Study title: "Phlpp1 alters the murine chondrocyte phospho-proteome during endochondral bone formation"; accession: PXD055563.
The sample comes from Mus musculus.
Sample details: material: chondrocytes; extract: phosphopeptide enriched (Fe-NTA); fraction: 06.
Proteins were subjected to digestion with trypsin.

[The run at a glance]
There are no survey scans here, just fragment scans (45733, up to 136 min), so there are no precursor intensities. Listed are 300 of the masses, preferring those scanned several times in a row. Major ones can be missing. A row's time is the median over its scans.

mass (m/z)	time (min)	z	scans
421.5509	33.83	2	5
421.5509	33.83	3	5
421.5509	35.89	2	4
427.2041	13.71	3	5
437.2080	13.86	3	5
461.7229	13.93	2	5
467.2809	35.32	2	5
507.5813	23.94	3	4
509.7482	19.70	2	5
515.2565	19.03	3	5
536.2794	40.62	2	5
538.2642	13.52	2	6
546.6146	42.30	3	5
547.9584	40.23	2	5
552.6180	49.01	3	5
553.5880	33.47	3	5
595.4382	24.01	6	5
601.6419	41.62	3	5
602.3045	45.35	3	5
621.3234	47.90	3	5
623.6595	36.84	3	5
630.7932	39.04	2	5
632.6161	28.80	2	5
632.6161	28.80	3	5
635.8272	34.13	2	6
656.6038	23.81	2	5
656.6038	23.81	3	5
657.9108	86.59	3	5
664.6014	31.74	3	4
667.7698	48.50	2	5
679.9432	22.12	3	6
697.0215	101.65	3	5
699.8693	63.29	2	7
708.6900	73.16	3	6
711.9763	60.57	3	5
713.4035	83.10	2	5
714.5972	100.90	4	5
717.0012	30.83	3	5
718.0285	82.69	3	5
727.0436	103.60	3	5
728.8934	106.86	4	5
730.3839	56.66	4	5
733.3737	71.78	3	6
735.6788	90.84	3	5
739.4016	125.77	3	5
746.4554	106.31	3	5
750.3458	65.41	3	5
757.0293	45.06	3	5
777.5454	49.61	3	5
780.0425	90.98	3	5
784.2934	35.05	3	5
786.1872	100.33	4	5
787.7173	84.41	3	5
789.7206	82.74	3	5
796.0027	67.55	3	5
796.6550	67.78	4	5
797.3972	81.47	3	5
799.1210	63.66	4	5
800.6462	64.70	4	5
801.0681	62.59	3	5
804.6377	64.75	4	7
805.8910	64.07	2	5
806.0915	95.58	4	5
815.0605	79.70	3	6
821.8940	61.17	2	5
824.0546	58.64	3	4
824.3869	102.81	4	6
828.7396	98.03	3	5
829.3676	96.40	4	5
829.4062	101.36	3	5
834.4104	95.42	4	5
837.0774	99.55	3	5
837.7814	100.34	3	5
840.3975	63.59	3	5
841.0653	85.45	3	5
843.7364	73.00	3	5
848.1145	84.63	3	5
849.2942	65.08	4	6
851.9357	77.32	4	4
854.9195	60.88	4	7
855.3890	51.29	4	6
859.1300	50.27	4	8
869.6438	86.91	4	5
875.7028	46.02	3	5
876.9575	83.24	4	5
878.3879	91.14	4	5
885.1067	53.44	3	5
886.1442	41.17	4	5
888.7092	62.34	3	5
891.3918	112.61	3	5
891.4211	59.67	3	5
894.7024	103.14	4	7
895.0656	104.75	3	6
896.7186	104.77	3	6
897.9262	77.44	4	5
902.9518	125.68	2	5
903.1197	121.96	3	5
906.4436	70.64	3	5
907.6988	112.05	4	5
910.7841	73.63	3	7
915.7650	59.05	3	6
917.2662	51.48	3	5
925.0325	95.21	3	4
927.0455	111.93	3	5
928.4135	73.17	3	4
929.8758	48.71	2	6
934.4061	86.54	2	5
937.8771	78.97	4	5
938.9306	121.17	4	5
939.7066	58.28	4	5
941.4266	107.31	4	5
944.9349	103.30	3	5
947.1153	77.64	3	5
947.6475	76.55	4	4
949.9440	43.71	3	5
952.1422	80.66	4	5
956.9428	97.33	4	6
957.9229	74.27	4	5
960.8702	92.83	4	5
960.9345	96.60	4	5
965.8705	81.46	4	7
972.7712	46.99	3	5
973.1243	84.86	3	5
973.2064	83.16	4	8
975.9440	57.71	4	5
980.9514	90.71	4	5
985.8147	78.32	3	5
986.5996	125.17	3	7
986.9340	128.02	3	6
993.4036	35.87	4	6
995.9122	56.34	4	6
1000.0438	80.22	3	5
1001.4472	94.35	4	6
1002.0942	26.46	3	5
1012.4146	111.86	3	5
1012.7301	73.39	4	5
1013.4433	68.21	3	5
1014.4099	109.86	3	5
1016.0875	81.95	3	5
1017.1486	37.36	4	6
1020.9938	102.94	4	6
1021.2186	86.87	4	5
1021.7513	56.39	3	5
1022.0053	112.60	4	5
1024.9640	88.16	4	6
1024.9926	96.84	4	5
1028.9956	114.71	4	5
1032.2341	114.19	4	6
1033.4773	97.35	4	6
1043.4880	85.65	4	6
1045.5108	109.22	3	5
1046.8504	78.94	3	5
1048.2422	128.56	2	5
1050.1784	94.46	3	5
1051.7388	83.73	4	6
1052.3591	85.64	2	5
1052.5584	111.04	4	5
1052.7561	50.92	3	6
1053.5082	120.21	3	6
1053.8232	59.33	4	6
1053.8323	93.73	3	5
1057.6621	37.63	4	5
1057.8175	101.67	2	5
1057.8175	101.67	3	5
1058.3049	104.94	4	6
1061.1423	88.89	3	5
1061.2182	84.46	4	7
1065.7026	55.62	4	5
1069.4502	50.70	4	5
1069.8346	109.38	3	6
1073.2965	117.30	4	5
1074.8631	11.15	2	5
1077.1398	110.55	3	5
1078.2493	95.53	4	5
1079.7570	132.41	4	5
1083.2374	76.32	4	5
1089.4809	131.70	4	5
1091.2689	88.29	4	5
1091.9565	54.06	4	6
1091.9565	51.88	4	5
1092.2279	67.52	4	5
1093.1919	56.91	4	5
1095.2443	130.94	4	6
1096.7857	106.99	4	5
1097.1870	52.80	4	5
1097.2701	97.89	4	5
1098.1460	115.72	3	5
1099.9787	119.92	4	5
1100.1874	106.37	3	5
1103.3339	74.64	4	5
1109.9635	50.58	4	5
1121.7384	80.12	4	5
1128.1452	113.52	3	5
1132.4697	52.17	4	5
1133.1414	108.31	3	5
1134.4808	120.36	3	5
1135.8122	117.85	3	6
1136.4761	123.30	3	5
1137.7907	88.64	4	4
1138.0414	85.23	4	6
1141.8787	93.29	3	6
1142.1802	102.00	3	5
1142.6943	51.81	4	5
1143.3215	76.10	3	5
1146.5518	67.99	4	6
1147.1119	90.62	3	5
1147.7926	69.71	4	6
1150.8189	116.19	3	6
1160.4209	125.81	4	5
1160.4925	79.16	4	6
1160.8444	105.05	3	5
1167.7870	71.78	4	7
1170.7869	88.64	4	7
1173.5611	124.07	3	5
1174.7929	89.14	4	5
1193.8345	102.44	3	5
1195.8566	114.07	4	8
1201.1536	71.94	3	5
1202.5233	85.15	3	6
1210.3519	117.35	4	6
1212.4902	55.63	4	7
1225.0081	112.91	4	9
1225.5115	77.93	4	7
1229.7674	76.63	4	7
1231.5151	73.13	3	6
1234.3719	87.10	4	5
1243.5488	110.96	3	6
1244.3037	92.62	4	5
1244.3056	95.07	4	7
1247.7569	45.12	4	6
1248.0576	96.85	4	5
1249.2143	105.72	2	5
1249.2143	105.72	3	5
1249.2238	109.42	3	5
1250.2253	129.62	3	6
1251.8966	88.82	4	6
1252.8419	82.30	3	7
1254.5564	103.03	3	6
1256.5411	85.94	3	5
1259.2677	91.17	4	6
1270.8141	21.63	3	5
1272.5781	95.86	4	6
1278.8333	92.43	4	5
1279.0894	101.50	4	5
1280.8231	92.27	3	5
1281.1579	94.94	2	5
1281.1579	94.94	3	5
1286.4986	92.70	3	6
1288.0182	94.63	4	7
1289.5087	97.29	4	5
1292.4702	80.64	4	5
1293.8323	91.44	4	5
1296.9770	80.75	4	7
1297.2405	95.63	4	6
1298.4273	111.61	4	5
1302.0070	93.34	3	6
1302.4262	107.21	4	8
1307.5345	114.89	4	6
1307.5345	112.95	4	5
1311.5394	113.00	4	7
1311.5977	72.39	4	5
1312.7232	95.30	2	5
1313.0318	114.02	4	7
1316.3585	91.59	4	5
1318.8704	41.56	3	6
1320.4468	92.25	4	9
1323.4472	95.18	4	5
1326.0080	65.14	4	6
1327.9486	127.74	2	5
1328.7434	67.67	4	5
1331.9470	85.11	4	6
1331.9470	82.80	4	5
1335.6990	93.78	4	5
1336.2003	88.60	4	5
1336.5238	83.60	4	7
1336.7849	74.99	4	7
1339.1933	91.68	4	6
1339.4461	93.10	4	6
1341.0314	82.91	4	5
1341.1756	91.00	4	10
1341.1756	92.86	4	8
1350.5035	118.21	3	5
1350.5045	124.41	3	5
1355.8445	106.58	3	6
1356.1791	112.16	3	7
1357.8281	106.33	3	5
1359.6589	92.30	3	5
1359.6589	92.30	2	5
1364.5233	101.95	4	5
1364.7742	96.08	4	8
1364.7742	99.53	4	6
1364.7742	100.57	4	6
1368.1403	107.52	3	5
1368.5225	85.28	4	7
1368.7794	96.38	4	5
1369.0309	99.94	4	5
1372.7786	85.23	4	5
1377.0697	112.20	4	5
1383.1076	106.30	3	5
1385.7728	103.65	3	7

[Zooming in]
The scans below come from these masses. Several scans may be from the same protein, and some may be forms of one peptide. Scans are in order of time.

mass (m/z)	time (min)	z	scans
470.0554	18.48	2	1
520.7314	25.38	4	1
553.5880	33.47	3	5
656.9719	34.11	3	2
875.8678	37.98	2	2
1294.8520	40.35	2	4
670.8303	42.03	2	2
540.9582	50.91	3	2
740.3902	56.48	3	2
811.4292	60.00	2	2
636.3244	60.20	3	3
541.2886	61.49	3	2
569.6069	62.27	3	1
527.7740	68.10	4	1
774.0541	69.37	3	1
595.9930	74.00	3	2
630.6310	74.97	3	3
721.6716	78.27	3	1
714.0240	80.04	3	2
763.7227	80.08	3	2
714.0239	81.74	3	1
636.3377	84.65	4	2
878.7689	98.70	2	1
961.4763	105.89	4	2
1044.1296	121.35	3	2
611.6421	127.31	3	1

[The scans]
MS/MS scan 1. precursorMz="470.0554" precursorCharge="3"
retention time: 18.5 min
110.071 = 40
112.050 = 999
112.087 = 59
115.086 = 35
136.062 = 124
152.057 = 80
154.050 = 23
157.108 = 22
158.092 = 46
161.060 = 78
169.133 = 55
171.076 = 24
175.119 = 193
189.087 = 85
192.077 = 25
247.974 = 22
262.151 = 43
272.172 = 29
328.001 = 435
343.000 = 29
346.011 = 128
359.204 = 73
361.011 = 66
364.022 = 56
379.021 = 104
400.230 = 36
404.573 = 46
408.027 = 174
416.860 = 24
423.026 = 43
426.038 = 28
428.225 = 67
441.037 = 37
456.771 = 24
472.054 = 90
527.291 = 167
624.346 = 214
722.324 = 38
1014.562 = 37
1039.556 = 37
Identified fragments: nothing assigned
Best candidate: unassigned

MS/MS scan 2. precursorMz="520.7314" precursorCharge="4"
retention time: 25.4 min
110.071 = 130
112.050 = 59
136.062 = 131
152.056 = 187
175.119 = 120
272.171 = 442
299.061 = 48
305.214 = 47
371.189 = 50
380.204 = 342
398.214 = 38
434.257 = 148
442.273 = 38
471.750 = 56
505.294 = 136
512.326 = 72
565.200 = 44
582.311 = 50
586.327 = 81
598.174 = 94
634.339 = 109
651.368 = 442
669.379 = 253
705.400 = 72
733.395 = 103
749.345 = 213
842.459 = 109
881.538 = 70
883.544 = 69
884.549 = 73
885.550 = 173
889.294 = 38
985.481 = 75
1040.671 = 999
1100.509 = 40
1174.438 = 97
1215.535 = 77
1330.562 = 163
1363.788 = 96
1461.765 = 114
Identified fragments: 175.12 y1+; 272.17 y2+; 749.35 y6+; 442.27 b1+; 586.33 b3+; 733.40 b4+; 985.48 b6+; 1100.51 b7+; 1215.54 b8+; 1330.56 b9+; 398.21 y4-H3PO4+; 651.37 y6-H3PO4+; 705.40 a4+; 110.07 imm H; 305.21 whole tag
Best candidate: [TMTpro]-HGSFHDDDDPRGS[Phospho]PR selected as M+1 (confident, 99%)

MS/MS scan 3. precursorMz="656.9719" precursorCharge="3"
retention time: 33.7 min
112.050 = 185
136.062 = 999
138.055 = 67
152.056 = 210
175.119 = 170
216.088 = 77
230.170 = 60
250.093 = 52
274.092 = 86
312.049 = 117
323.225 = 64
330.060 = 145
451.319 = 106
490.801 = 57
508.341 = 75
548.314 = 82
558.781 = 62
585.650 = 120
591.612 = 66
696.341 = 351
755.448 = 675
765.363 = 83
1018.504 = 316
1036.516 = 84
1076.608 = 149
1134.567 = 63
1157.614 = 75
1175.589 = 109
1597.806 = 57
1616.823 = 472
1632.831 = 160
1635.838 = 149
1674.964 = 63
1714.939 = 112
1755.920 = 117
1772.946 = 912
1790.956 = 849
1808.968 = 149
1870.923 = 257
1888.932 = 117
Identified fragments: 175.12 y1+; 696.34 y6+; 765.36 y7-H3PO4+; 1018.50 y10-H3PO4+; 755.45 b4-H3PO4+; 1175.59 b8-H3PO4+
Best candidate: [TMTpro]-RPQS[Phospho]PGVS[Phospho]PAHSER (fairly confident, 90%)

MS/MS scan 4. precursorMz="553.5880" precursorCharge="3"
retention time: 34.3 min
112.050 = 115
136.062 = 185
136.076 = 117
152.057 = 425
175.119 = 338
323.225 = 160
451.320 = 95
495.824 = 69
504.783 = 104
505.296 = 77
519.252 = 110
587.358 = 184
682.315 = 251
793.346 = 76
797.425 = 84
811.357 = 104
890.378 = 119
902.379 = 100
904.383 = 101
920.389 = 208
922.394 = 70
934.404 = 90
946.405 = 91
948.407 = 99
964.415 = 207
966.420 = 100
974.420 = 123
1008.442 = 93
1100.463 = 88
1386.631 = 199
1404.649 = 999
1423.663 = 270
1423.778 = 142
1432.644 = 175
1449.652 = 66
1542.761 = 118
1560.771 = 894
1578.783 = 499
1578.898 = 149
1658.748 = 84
Identified fragments: 175.12 y1+; 519.25 y4+; 682.32 y5+; 811.36 y6+; 974.42 y7+; 793.35 y6-H2O+; 1100.46 y9-H3PO4+; 587.36 b3-H3PO4+; 1658.75 parent+; 136.08 imm Y
Best candidate: [TMTpro]-RGS[Phospho]YEYSQER (confident, 98%)

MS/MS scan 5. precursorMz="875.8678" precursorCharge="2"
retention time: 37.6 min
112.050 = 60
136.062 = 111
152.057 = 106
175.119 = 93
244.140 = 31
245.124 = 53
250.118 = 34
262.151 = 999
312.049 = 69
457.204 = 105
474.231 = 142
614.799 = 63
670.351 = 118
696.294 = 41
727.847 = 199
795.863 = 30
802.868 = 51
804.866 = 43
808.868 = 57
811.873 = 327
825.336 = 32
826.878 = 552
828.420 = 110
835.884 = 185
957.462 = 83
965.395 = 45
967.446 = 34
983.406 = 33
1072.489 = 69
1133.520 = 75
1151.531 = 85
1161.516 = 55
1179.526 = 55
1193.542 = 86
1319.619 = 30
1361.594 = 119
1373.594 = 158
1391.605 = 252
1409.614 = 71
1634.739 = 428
Identified fragments: 175.12 y1+; 262.15 y2+; 474.23 y4+; 670.35 y6+; 828.42 y8+; 957.46 y9+; 1072.49 y10+; 614.80 y11++; 727.85 y13++; 244.14 y2-H2O+; 245.12 y2-NH3+; 457.20 y4-NH3+; 696.29 b6-H3PO4+; 825.34 b7-H3PO4+; 983.41 b9-H3PO4+; 1179.53 b11-H3PO4+; 1391.61 b13-H3PO4+; 826.88 parent-H3PO4++
Best candidate: [Acetyl]-SS[Phospho]PERDEGTPVPDSR (fairly confident, 85%); [Acetyl]-S[Phospho]SPERDEGTPVPDSR (doubtful, 15%)
The site of the modification is ambiguous.

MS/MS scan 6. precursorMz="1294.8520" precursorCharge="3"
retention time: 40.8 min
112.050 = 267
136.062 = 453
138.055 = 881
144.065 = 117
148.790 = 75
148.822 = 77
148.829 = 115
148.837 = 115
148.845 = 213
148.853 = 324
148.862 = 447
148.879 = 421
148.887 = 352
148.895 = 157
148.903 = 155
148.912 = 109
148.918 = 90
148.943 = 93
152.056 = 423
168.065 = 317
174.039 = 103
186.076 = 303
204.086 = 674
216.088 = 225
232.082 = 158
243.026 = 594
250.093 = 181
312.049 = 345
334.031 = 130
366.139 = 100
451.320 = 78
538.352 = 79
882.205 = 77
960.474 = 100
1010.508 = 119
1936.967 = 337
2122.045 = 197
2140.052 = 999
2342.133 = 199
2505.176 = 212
Identified fragments: nothing assigned
Best candidate: unassigned

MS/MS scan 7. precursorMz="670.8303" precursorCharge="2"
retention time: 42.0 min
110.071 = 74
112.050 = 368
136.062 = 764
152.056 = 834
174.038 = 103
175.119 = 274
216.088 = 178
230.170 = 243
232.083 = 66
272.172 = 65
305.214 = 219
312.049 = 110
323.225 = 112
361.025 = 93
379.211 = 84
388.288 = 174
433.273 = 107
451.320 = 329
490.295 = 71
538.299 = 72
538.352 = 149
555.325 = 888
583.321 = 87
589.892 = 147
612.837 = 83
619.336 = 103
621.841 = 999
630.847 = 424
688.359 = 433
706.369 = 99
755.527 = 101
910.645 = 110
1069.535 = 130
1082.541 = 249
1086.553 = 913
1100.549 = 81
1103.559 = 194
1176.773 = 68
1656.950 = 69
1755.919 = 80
Identified fragments: 175.12 y1+; 555.33 y5+; 433.27 b1+; 490.30 b2+; 619.34 b3+; 538.30 y5-NH3+; 688.36 b4-H3PO4+; 621.84 parent-H3PO4++; 305.21 whole tag
Best candidate: [TMTpro]-QGES[Phospho]PPSVR (confident, 99%)

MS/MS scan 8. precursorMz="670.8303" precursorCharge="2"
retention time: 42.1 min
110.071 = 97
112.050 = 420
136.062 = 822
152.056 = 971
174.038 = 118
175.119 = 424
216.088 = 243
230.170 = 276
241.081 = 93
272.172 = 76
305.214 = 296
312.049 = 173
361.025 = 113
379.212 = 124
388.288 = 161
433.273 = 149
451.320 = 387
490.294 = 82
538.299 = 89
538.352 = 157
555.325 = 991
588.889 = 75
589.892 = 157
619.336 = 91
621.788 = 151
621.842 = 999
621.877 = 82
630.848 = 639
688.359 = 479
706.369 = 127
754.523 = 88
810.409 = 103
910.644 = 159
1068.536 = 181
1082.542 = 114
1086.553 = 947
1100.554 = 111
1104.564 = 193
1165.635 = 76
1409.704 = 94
Same precursor as scan 7 and at about the same time. Shared peaks include scan 7's b1+, b2+, b3+, y1+ and y5+.
Identified fragments: 175.12 y1+; 555.33 y5+; 433.27 b1+; 490.29 b2+; 619.34 b3+; 538.30 y5-NH3+; 810.41 y8-H3PO4+; 688.36 b4-H3PO4+; 621.84 parent-H3PO4++; 305.21 whole tag
Best candidate: [TMTpro]-QGES[Phospho]PPSVR (confident, 99%)

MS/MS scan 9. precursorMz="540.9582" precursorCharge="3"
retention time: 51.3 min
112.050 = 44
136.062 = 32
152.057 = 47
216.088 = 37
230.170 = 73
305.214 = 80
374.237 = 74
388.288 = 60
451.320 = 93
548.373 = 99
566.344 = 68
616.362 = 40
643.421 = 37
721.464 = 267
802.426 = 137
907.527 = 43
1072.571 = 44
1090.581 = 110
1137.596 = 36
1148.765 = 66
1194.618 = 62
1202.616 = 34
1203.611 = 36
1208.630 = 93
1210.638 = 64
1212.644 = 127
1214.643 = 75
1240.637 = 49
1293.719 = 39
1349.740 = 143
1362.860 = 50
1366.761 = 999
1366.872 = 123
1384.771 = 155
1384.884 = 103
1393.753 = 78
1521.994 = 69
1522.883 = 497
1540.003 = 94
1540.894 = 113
Identified fragments: 451.32 y1+; 721.46 y3+; 907.53 y5+; 616.36 b3-H3PO4+; 802.43 b5-H3PO4+; 1072.57 b7-H3PO4+; 305.21 whole tag
Best candidate: [TMTpro]-LS[Phospho]EADNRK[TMTpro] (fairly confident, 90%)

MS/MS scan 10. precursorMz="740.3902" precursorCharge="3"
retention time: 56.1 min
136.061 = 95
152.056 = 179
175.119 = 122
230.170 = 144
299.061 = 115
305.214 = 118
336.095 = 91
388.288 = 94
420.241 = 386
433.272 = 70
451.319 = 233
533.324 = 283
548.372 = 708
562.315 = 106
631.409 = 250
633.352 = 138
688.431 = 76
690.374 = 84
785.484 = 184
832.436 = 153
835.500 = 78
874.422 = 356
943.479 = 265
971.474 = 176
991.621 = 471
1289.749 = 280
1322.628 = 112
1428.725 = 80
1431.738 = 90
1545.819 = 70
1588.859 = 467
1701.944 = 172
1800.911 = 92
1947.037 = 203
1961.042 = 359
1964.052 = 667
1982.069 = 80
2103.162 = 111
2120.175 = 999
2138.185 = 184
Identified fragments: 175.12 y1+; 991.62 y6+; 420.24 b1+; 533.32 b2+; 832.44 b5+; 1289.75 y9-H3PO4+; 1588.86 y12-H3PO4+; 1701.94 y13-H3PO4+; 305.21 whole tag
Best candidate: [TMTpro]-DIPSDTQS[Phospho]PVSTK[TMTpro]R (leaning, 80%); [TMTpro]-DIPSDT[Phospho]QSPVSTK[TMTpro]R (doubtful, 5%)
The site of the modification is ambiguous.

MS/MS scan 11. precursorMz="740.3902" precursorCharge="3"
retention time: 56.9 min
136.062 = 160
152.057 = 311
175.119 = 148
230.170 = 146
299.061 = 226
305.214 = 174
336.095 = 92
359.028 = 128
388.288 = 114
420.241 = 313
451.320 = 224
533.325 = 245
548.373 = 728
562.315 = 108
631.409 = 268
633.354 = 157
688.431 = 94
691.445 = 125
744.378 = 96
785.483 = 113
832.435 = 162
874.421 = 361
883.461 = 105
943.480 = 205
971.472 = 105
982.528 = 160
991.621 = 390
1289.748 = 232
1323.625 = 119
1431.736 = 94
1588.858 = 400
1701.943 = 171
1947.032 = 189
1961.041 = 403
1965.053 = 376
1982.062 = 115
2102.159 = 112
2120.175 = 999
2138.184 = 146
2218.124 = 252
Identified fragments: 175.12 y1+; 991.62 y6+; 420.24 b1+; 533.33 b2+; 832.44 b5+; 691.45 y3-NH3+; 1289.75 y9-H3PO4+; 1588.86 y12-H3PO4+; 1701.94 y13-H3PO4+; 305.21 whole tag
Best candidate: [TMTpro]-DIPSDTQS[Phospho]PVSTK[TMTpro]R (leaning, 80%); [TMTpro]-DIPSDT[Phospho]QSPVSTK[TMTpro]R (doubtful, 5%)
The site of the modification is ambiguous.

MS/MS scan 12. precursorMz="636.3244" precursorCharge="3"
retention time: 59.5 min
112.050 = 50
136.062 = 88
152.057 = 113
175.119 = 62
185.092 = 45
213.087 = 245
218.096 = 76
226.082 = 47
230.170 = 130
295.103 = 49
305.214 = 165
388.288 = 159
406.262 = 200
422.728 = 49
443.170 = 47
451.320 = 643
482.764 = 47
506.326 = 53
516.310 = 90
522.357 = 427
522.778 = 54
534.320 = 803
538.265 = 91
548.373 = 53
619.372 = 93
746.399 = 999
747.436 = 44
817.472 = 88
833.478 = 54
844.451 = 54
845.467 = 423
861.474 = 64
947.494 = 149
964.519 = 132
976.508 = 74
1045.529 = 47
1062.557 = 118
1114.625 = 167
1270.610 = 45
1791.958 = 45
Identified fragments: 451.32 y1+; 522.36 y2+; 406.26 b1+; 534.32 b2+; 746.40 b4+; 845.47 b5+; 976.51 b6+; 619.37 y3-NH3+; 747.44 y4-NH3+; 833.48 y5-H3PO4+; 964.52 y6-H3PO4+; 482.76 y6-H3PO4++; 516.31 b2-H2O+; 1045.53 b7-H3PO4+; 506.33 a2+; 817.47 a5+; 185.09 int(PD-CO); 213.09 int(PD); 305.21 whole tag
Best candidate: [TMTpro]-TQPDVMS[Phospho]QNAK[TMTpro] (confident, 99%)

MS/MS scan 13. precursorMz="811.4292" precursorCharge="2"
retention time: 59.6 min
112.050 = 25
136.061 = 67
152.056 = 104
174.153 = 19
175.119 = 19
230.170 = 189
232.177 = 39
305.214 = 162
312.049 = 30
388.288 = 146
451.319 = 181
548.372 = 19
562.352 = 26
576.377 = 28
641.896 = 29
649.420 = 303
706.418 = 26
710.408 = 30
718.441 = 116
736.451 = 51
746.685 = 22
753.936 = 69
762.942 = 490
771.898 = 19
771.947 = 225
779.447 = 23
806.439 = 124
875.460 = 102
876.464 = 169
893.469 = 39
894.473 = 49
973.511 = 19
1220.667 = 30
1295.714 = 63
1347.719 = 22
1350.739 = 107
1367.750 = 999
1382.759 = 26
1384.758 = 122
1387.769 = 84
Identified fragments: 451.32 y1+; 649.42 y3+; 806.44 b4+; 718.44 y4-H3PO4+; 875.46 b5-H3PO4+; 305.21 whole tag
Best candidate: [Acetyl]-AEMK[TMTpro]S[Phospho]PTK[TMTpro] (fairly confident, 90%)

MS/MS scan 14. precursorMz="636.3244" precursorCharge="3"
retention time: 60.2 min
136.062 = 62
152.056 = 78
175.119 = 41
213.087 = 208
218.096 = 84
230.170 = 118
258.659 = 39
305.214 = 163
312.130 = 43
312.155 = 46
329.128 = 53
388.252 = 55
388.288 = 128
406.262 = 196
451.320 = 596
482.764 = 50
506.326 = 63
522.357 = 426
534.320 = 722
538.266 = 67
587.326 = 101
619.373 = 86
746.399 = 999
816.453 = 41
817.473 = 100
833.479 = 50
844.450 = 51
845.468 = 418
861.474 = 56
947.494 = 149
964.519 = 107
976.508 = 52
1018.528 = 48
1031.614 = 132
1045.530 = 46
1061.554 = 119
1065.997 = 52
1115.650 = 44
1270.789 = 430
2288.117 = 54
Same precursor as scan 12. Shared peaks include scan 12's b1+, b2+, b4+, b5+, b6+, y1+ and y2+.
Identified fragments: 451.32 y1+; 522.36 y2+; 406.26 b1+; 534.32 b2+; 746.40 b4+; 845.47 b5+; 976.51 b6+; 619.37 y3-NH3+; 833.48 y5-H3PO4+; 964.52 y6-H3PO4+; 482.76 y6-H3PO4++; 1045.53 b7-H3PO4+; 506.33 a2+; 817.47 a5+; 213.09 int(PD); 312.16 int(PDV); 305.21 whole tag
Best candidate: [TMTpro]-TQPDVMS[Phospho]QNAK[TMTpro] (confident, 99%)

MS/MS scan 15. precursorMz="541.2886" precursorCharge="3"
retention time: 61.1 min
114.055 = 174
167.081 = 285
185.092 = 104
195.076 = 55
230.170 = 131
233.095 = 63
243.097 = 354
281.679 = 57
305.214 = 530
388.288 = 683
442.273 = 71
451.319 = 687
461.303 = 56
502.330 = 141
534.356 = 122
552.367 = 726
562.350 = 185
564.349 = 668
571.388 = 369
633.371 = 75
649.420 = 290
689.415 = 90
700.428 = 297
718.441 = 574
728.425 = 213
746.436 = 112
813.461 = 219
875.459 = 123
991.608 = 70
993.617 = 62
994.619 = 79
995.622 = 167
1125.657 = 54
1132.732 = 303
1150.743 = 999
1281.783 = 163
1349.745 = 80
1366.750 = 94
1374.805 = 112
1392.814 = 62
Identified fragments: 451.32 y1+; 552.37 y2+; 649.42 y3+; 114.06 b1+; 243.10 b2+; 534.36 y2-H2O+; 718.44 y4-H3PO4+; 1150.74 y5-H3PO4+; 1281.78 y6-H3PO4+; 875.46 b5-H3PO4+; 564.35 int(MK[TMTpro]); 305.21 whole tag
Best candidate: [Acetyl]-AEMK[TMTpro]S[Phospho]PTK[TMTpro] (confident, 99%)

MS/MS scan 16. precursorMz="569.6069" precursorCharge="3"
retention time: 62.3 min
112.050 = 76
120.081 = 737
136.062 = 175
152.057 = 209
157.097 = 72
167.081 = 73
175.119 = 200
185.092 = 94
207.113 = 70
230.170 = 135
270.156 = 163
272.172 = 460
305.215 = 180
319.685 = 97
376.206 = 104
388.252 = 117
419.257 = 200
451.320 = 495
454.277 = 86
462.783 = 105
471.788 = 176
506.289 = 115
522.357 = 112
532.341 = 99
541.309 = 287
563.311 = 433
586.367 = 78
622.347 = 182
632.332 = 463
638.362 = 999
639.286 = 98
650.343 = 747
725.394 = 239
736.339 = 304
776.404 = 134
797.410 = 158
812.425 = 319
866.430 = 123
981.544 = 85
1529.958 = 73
Identified fragments: 175.12 y1+; 272.17 y2+; 639.29 y5+; 736.34 y6+; 419.26 b1+; 506.29 b2+; 563.31 b3+; 650.34 b4+; 797.41 b5+; 454.28 y4-H3PO4+; 541.31 y5-H3PO4+; 638.36 y6-H3PO4+; 319.69 y6-H3PO4++; 725.39 y7-H3PO4+; 812.43 y8-H3PO4+; 632.33 b4-H2O+; 866.43 b6-H2O+; 622.35 a4+; 157.10 int(SP-CO); 167.08 int(SP-H2O); 185.09 int(SP); 120.08 imm F; 305.22 whole tag
Best candidate: [TMTpro]-NSGSFSSPSIS[Phospho]PR (confident, 98%)

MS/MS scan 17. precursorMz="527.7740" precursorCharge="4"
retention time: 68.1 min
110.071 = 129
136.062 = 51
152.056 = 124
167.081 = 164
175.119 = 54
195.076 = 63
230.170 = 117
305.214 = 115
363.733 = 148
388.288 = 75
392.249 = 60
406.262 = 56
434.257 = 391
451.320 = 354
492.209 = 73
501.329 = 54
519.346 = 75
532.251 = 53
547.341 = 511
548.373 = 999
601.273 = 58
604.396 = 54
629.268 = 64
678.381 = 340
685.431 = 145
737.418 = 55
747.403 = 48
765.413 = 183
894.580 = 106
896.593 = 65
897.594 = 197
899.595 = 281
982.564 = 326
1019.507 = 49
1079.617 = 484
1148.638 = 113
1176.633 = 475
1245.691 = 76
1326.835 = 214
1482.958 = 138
Identified fragments: 451.32 y1+; 548.37 y2+; 685.43 y3+; 982.56 y6+; 1079.62 y7+; 434.26 b1+; 547.34 b2+; 678.38 b3+; 765.41 b4+; 1148.64 y8-H3PO4+; 1245.69 y9-H3PO4+; 747.40 b4-H2O+; 406.26 a1+; 519.35 a2+; 737.42 a4+; 532.25 int(PPAEH); 110.07 imm H; 305.21 whole tag
Best candidate: [TMTpro]-ELMSPS[Phospho]PPAEHPK[TMTpro] (confident, 98%)

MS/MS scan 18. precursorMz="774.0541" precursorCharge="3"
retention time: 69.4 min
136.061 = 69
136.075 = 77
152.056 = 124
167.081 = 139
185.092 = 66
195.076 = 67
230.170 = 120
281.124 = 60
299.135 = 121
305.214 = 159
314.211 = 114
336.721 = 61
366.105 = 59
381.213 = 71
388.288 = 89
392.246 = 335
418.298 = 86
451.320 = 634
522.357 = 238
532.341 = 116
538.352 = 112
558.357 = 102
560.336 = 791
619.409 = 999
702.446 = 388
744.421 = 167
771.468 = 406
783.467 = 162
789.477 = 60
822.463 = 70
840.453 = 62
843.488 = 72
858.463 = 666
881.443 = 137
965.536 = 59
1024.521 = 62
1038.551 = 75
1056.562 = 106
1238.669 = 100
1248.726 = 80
Identified fragments: 451.32 y1+; 522.36 y2+; 619.41 y3+; 392.25 b1+; 560.34 b3+; 744.42 b5+; 858.46 b6+; 1056.56 b8+; 702.45 y4-H3PO4+; 789.48 y5-H3PO4+; 840.45 b6-H2O+; 1038.55 b8-H2O+; 1238.67 b10-H3PO4+; 532.34 a3+; 167.08 int(PS-H2O); 185.09 int(PS); 281.12 int(PSN-H2O); 299.14 int(PSN); 366.11 int(PST[Phospho]); 305.21 whole tag
Best candidate: [TMTpro]-SPAPSNPTLS[Phospho]PST[Phospho]PAK[TMTpro] (fairly confident, 90%); [TMTpro]-SPAPSNPTLS[Phospho]PS[Phospho]TPAK[TMTpro] (doubtful, 5%)
The site of the modification is ambiguous.

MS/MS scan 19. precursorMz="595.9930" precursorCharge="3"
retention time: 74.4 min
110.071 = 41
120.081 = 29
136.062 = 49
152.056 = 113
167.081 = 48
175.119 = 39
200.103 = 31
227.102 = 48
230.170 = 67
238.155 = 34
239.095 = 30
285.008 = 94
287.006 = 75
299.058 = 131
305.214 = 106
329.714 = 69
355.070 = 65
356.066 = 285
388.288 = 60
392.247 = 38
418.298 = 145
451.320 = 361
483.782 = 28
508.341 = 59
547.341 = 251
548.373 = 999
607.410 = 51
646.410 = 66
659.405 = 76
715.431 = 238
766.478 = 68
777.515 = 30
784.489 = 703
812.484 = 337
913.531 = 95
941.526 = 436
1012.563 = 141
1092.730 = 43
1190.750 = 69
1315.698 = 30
Identified fragments: 451.32 y1+; 548.37 y2+; 418.30 b1+; 547.34 b2+; 646.41 b3+; 659.41 y3-NH3+; 715.43 b4-H3PO4+; 812.48 b5-H3PO4+; 941.53 b6-H3PO4+; 1012.56 b7-H3PO4+; 200.10 int(AQ); 227.10 int(PE); 305.21 whole tag
Best candidate: [TMTpro]-LEVS[Phospho]PEAQPK[TMTpro] (confident, 99%)

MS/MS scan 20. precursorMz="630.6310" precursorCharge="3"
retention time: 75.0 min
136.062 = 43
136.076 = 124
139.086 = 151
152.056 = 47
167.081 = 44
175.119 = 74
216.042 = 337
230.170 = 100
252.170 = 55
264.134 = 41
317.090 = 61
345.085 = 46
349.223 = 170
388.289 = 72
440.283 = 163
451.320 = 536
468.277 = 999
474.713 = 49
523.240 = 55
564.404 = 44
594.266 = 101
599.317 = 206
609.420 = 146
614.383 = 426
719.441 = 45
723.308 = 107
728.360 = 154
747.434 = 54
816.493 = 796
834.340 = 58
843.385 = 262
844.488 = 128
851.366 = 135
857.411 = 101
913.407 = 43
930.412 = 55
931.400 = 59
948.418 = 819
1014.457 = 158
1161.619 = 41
Identified fragments: 175.12 y1+; 594.27 y5+; 723.31 y6+; 851.37 y7+; 948.42 y8+; 474.71 y8++; 523.24 y9++; 468.28 b1+; 834.34 y7-NH3+; 930.41 y8-H2O+; 931.40 y8-NH3+; 747.43 b4-H3PO4+; 844.49 b5-H3PO4+; 440.28 a1+; 136.08 imm Y
Best candidate: [TMTpro]-YPLS[Phospho]PPQENMSSR (confident, 99%)

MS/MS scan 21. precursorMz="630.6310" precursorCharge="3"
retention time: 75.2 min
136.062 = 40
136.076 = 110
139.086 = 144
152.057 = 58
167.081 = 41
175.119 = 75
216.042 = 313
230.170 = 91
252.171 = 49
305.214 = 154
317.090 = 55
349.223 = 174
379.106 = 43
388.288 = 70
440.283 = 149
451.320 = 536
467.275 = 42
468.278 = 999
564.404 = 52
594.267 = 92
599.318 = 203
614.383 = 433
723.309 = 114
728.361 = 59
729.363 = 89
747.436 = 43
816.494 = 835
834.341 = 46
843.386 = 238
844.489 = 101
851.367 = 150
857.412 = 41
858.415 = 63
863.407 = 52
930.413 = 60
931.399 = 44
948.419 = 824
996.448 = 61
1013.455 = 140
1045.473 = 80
The same precursor as scan 20 and at about the same time. Recurring here: scan 20's b1+, y1+, y5+, y6+, y7+ and y8+.
Identified fragments: 175.12 y1+; 594.27 y5+; 723.31 y6+; 851.37 y7+; 948.42 y8+; 1045.47 y9+; 468.28 b1+; 834.34 y7-NH3+; 930.41 y8-H2O+; 931.40 y8-NH3+; 747.44 b4-H3PO4+; 844.49 b5-H3PO4+; 440.28 a1+; 136.08 imm Y; 305.21 whole tag
Best candidate: [TMTpro]-YPLS[Phospho]PPQENMSSR (confident, 99%)

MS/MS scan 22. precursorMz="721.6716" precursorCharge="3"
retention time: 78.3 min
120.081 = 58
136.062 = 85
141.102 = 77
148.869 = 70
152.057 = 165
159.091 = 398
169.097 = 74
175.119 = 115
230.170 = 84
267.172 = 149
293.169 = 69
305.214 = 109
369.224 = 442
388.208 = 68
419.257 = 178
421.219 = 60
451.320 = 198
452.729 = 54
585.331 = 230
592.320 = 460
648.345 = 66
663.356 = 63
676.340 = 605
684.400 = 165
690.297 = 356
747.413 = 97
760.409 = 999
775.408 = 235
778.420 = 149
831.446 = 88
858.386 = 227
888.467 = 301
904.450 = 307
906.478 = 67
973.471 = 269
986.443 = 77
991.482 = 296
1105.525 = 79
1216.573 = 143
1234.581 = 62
Identified fragments: 175.12 y1+; 369.22 y3+; 690.30 y6+; 858.39 y8+; 986.44 y10+; 419.26 b2+; 676.34 b4+; 775.41 b5+; 904.45 b6+; 991.48 b7+; 1234.58 b9+; 592.32 y6-H3PO4+; 663.36 y7-H3PO4+; 760.41 y8-H3PO4+; 831.45 y9-H3PO4+; 888.47 y10-H3PO4+; 973.47 b7-H2O+; 1216.57 b9-H2O+; 648.35 a4+; 747.41 a5+; 141.10 int(AP-CO); 169.10 int(AP); 159.09 imm W; 305.21 whole tag
Best candidate: [TMTpro]-GGPC[Carbamidomethyl]VESWGAPAPGS[Phospho]PPR (confident, 99%)

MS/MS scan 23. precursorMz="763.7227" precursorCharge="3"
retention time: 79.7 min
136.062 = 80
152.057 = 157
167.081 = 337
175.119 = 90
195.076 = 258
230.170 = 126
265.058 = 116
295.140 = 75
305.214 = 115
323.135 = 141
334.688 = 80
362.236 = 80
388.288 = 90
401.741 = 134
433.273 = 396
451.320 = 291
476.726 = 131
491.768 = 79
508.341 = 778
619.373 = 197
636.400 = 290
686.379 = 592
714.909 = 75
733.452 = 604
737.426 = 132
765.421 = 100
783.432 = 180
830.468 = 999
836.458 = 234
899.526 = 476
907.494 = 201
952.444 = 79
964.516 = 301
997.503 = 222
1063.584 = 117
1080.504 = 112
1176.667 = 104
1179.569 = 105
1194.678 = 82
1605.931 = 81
Identified fragments: 451.32 y1+; 508.34 y2+; 636.40 y3+; 733.45 y4+; 997.50 y6+; 362.24 b1+; 433.27 b2+; 952.44 b7+; 1080.50 b9+; 1179.57 b10+; 619.37 y3-NH3+; 401.74 y5-H3PO4++; 899.53 y6-H3PO4+; 686.38 b5-H3PO4+; 783.43 b6-H3PO4+; 1194.68 b11-H3PO4+; 265.06 int(S[Phospho]P); 305.21 whole tag
Best candidate: [TMTpro]-GAPSS[Phospho]PAAGVLPS[Phospho]PQGK[TMTpro] (leaning, 75%); [TMTpro]-GAPS[Phospho]SPAAGVLPS[Phospho]PQGK[TMTpro] (doubtful, 20%)
The site of the modification is ambiguous.

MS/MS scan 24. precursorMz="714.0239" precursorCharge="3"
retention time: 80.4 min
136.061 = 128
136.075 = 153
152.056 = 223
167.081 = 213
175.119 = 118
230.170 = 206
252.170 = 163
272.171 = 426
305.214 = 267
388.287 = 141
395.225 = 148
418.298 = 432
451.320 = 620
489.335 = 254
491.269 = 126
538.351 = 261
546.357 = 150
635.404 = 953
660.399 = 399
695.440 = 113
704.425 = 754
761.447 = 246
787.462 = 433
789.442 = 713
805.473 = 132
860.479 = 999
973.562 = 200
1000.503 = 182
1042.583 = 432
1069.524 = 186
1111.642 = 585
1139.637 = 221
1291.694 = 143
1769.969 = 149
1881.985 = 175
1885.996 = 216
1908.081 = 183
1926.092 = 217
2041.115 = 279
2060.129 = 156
Identified fragments: 451.32 y1+; 538.35 y2+; 635.40 y3+; 1000.50 y6+; 418.30 b1+; 489.34 b2+; 546.36 b3+; 660.40 b4+; 789.44 b5+; 860.48 b6+; 973.56 b7+; 704.43 y4-H3PO4+; 805.47 y5-H3PO4+; 1069.52 y7-H3PO4+; 1042.58 b8-H3PO4+; 1139.64 b9-H3PO4+; 761.45 a5+; 305.21 whole tag
Best candidate: [TMTpro]-LAGNEALS[Phospho]PTS[Phospho]PSK[TMTpro] (confident, 98%)

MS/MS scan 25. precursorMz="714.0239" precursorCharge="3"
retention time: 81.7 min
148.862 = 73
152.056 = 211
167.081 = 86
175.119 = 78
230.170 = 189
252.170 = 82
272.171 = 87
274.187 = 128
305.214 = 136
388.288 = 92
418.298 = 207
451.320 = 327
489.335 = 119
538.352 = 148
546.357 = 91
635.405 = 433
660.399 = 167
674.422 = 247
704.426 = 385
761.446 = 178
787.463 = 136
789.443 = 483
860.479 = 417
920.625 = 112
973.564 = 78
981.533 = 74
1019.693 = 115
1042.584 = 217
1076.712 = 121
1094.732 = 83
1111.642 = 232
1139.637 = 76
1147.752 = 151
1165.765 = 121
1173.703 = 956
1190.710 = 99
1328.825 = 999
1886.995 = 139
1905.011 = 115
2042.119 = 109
The same precursor as scan 24. The peaks in common include scan 24's b3+, b4+, b5+, b6+, b7+, y1+, y2+ and y3+.
Identified fragments: 451.32 y1+; 538.35 y2+; 635.41 y3+; 418.30 b1+; 489.34 b2+; 546.36 b3+; 660.40 b4+; 789.44 b5+; 860.48 b6+; 973.56 b7+; 704.43 y4-H3PO4+; 1042.58 b8-H3PO4+; 1139.64 b9-H3PO4+; 761.45 a5+; 305.21 whole tag
Best candidate: [TMTpro]-LAGNEALS[Phospho]PTS[Phospho]PSK[TMTpro] (fairly confident, 95%)

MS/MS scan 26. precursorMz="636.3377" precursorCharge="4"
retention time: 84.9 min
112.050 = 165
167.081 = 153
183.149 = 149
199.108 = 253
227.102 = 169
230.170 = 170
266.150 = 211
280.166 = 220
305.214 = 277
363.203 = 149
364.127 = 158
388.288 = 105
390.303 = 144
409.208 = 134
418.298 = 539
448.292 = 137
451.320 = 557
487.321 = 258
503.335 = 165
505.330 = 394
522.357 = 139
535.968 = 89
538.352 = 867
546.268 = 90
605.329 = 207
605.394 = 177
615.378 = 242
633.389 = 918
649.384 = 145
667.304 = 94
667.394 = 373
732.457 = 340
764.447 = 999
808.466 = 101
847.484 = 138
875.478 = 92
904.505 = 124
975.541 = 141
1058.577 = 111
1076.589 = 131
Identified fragments: 451.32 y1+; 538.35 y2+; 667.39 y3+; 764.45 y4+; 418.30 b1+; 505.33 b2+; 633.39 b3+; 732.46 b4+; 847.48 b5+; 904.51 b6+; 975.54 b7+; 649.38 y3-H2O+; 875.48 y5-H2O+; 487.32 b2-H2O+; 615.38 b3-H2O+; 1058.58 b8-H3PO4+; 390.30 a1+; 605.39 a3+; 199.11 int(EP-CO); 227.10 int(EP); 305.21 whole tag
Best candidate: [TMTpro]-LSQVN[Deamidated]GAT[Phospho]PVSPIEPESK[TMTpro] (fairly confident, 90%)

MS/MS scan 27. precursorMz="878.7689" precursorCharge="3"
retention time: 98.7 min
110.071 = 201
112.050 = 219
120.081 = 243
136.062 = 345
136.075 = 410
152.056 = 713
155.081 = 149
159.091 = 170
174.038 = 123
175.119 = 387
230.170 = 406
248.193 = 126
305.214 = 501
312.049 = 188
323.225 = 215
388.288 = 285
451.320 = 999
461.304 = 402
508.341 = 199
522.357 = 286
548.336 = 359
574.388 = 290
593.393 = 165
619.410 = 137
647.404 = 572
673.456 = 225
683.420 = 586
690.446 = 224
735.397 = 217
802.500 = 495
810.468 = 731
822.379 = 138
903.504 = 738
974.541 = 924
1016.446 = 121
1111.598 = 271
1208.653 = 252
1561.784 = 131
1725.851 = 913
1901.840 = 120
Identified fragments: 175.12 y1+; 683.42 y7+; 903.50 y9+; 974.54 y10+; 1111.60 y11+; 1208.65 y12+; 461.30 b2+; 548.34 b3+; 647.40 b4+; 810.47 b5+; 1725.85 y17-H3PO4+; 1561.78 b12-H3PO4+; 619.41 a4+; 155.08 int(PG); 110.07 imm H; 136.08 imm Y; 305.21 whole tag
Best candidate: [TMTpro]-GVSVYPGYMS[Phospho]PHAGYPAGGLLR selected as M+1 (fairly confident, 85%)

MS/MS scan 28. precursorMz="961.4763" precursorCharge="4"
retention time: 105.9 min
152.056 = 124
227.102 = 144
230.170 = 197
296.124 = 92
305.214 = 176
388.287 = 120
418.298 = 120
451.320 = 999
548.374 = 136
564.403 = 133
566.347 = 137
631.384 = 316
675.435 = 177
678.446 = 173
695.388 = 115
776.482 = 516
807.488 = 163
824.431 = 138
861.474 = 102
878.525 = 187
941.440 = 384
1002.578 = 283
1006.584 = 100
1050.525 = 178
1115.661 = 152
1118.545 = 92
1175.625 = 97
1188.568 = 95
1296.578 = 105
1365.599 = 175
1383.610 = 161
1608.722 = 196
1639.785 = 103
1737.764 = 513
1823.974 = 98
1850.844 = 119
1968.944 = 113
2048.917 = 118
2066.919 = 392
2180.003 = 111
Identified fragments: 451.32 y1+; 564.40 y2+; 678.45 y3+; 807.49 y4+; 878.53 y5+; 1006.58 y6+; 941.44 b5+; 1296.58 b8+; 1383.61 b9+; 1608.72 b11+; 1737.76 b12+; 1850.84 b13+; 2066.92 b15+; 2180.00 b16+; 631.38 b3-H3PO4+; 1365.60 b9-H2O+; 1639.79 b12-H3PO4+; 1968.94 b15-H3PO4+; 2048.92 b15-H2O+; 227.10 int(PE); 305.21 whole tag
Best candidate: [TMTpro]-RST[Phospho]PDPEESPQELTDLAQETEVQAENIK[TMTpro] (leaning, 65%); [TMTpro]-RS[Phospho]TPDPEESPQELTDLAQETEVQAENIK[TMTpro] (doubtful, 25%); [TMTpro]-RSTPDPEES[Phospho]PQELTDLAQETEVQAENIK[TMTpro] (doubtful, 5%)
The site of the modification is ambiguous.

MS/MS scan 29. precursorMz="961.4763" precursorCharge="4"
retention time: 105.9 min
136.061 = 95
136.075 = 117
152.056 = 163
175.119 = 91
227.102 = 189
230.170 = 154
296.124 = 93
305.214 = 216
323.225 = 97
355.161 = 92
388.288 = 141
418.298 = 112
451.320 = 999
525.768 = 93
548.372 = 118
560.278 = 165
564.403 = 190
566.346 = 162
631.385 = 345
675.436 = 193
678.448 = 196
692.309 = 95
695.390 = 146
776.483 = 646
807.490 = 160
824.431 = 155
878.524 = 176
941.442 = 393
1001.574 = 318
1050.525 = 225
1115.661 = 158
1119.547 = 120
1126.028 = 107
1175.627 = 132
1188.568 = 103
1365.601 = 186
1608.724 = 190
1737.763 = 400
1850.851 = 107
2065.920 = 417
Identified fragments: 451.32 y1+; 564.40 y2+; 678.45 y3+; 807.49 y4+; 878.52 y5+; 941.44 b5+; 692.31 b9++; 1608.72 b11+; 1737.76 b12+; 1850.85 b13+; 1126.03 b17++; 631.39 b3-H3PO4+; 1365.60 b9-H2O+; 227.10 int(PE); 355.16 int(PQE); 305.21 whole tag
Best candidate: [TMTpro]-RST[Phospho]PDPEESPQELTDLAQETEVQAENIK[TMTpro] (leaning, 65%); [TMTpro]-RS[Phospho]TPDPEESPQELTDLAQETEVQAENIK[TMTpro] (doubtful, 25%)
The site of the modification is ambiguous.

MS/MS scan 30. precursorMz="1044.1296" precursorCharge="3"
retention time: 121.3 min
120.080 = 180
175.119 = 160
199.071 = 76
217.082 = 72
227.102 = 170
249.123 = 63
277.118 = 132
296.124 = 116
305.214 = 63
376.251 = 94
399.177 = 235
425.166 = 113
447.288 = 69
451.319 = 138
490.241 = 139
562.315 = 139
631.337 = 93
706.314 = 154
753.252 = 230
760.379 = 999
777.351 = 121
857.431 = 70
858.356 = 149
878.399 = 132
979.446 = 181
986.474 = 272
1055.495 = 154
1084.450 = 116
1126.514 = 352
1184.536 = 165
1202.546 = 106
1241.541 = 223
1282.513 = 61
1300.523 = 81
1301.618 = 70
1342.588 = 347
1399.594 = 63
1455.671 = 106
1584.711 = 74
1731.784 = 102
Identified fragments: 175.12 y1+; 490.24 y3+; 706.31 y5+; 777.35 y6+; 878.40 y7+; 979.45 y8+; 1126.51 y9+; 1241.54 y10+; 1342.59 y11+; 1455.67 y12+; 1584.71 y13+; 1731.78 y14+; 376.25 b1+; 447.29 b2+; 562.32 b3+; 858.36 b5+; 1084.45 b7+; 1300.52 b9+; 1399.59 b10+; 631.34 b4-H3PO4+; 760.38 b5-H3PO4+; 857.43 b6-H3PO4+; 986.47 b7-H3PO4+; 1202.55 b9-H3PO4+; 1282.51 b9-H2O+; 1301.62 b10-H3PO4+; 199.07 int(ES-H2O); 217.08 int(ES); 227.10 int(EP); 249.12 int(FT); 277.12 int(FE); 120.08 imm F; 305.21 whole tag
Best candidate: [TMTpro]-AADS[Phospho]EPESEVFEITDFTTASEWER (confident, 99%)

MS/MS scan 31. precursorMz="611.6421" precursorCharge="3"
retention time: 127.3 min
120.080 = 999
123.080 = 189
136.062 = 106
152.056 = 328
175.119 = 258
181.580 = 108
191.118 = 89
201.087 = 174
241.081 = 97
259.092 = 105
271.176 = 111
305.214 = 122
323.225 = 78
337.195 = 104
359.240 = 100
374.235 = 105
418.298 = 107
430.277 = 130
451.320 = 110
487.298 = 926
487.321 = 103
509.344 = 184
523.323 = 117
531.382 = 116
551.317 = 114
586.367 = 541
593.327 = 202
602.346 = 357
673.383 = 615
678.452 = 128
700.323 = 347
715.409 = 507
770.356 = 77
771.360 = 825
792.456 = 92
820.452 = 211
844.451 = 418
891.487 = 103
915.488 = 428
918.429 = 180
Identified fragments: 175.12 y1+; 359.24 y3+; 430.28 y4+; 487.30 y5+; 586.37 y6+; 715.41 y7+; 844.45 y8+; 915.49 y9+; 700.32 b3+; 771.36 b4+; 918.43 b5+; 271.18 y2-NH3+; 487.32 b2-H3PO4+; 602.35 b3-H3PO4+; 673.38 b4-H3PO4+; 820.45 b5-H3PO4+; 891.49 b6-H3PO4+; 201.09 int(AE); 241.08 int(EE-H2O); 259.09 int(EE); 120.08 imm F; 305.21 whole tag
Best candidate: [TMTpro]-S[Phospho]LDAFAEEVGAALR (confident, 99%)

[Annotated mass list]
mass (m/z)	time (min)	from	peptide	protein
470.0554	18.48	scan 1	unknown	-
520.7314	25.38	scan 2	[TMTpro]-HGSFHDDDDPRGS[Phospho]PR selected as M+1	Spen
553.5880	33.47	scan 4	[TMTpro]-RGS[Phospho]YEYSQER	Spen
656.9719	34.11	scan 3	[TMTpro]-RPQS[Phospho]PGVS[Phospho]PAHSER	Spen
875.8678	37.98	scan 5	[Acetyl]-SS[Phospho]PERDEGTPVPDSR (site uncertain)	Tspyl1
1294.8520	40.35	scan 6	unknown	-
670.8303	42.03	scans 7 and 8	[TMTpro]-QGES[Phospho]PPSVR	Tspyl1
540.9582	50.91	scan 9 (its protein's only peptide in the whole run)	[TMTpro]-LS[Phospho]EADNRK[TMTpro]	Ssr3 (rests on one peptide)
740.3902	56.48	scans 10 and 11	[TMTpro]-DIPSDTQS[Phospho]PVSTK[TMTpro]R (site uncertain)	Mybbp1a
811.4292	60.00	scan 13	[Acetyl]-AEMK[TMTpro]S[Phospho]PTK[TMTpro]	Mybbp1a
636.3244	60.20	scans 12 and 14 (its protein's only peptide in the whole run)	[TMTpro]-TQPDVMS[Phospho]QNAK[TMTpro]	Smg1 (rests on one peptide)
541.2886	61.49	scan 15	[Acetyl]-AEMK[TMTpro]S[Phospho]PTK[TMTpro]	Mybbp1a
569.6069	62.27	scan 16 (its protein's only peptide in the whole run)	[TMTpro]-NSGSFSSPSIS[Phospho]PR	Mtus1 (rests on one peptide)
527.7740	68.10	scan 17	[TMTpro]-ELMSPS[Phospho]PPAEHPK[TMTpro]	Proser2
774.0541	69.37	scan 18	[TMTpro]-SPAPSNPTLS[Phospho]PST[Phospho]PAK[TMTpro] (site uncertain)	Mybbp1a
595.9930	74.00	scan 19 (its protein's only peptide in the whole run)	[TMTpro]-LEVS[Phospho]PEAQPK[TMTpro]	Rab11fip1 (rests on one peptide)
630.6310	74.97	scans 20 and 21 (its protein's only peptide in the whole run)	[TMTpro]-YPLS[Phospho]PPQENMSSR	Tet2 (rests on one peptide)
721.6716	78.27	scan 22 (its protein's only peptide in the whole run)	[TMTpro]-GGPC[Carbamidomethyl]VESWGAPAPGS[Phospho]PPR	Camkk2 (rests on one peptide)
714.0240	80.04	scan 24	[TMTpro]-LAGNEALS[Phospho]PTS[Phospho]PSK[TMTpro]	Proser2
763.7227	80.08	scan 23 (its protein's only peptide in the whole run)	[TMTpro]-GAPSS[Phospho]PAAGVLPS[Phospho]PQGK[TMTpro] (site uncertain)	Nup188 (rests on one peptide)
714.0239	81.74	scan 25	[TMTpro]-LAGNEALS[Phospho]PTS[Phospho]PSK[TMTpro]	Proser2
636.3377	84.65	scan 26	[TMTpro]-LSQVN[Deamidated]GAT[Phospho]PVSPIEPESK[TMTpro]	Mybbp1a
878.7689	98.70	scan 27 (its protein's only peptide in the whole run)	[TMTpro]-GVSVYPGYMS[Phospho]PHAGYPAGGLLR selected as M+1	Rad54l2 (rests on one peptide)
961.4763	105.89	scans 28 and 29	[TMTpro]-RST[Phospho]PDPEESPQELTDLAQETEVQAENIK[TMTpro] (site uncertain)	Utrn
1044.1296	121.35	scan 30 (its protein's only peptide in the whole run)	[TMTpro]-AADS[Phospho]EPESEVFEITDFTTASEWER	Rab3gap1 (rests on one peptide)
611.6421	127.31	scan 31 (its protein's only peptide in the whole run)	[TMTpro]-S[Phospho]LDAFAEEVGAALR	Tsr3 (rests on one peptide)

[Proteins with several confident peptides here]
- Scans 2, 3 and 4: 3 peptides of Msx2-interacting protein (Spen, Q62504). These scans cover residues 645-654, 755-768 and 1281-1295 of its 3644 residues.
- Scans 5, 7 and 8: 2 peptides of Testis-specific Y-encoded-like protein 1 (Tspyl1, O88852). These scans cover residues 2-16 and 71-79 of its 379 residues.
- Scans 10, 11, 13, 15, 18 and 26: 4 peptides of Myb-binding protein 1A (Mybbp1a, Q7TPV4). These scans cover residues 2-9, 1157-1170, 1244-1259 and 1270-1287 of its 1344 residues.
- Scans 17, 24 and 25: 2 peptides of Proline and serine-rich protein 2 (Proser2, Q8C5R2). These scans cover residues 182-194 and 213-226 of its 471 residues.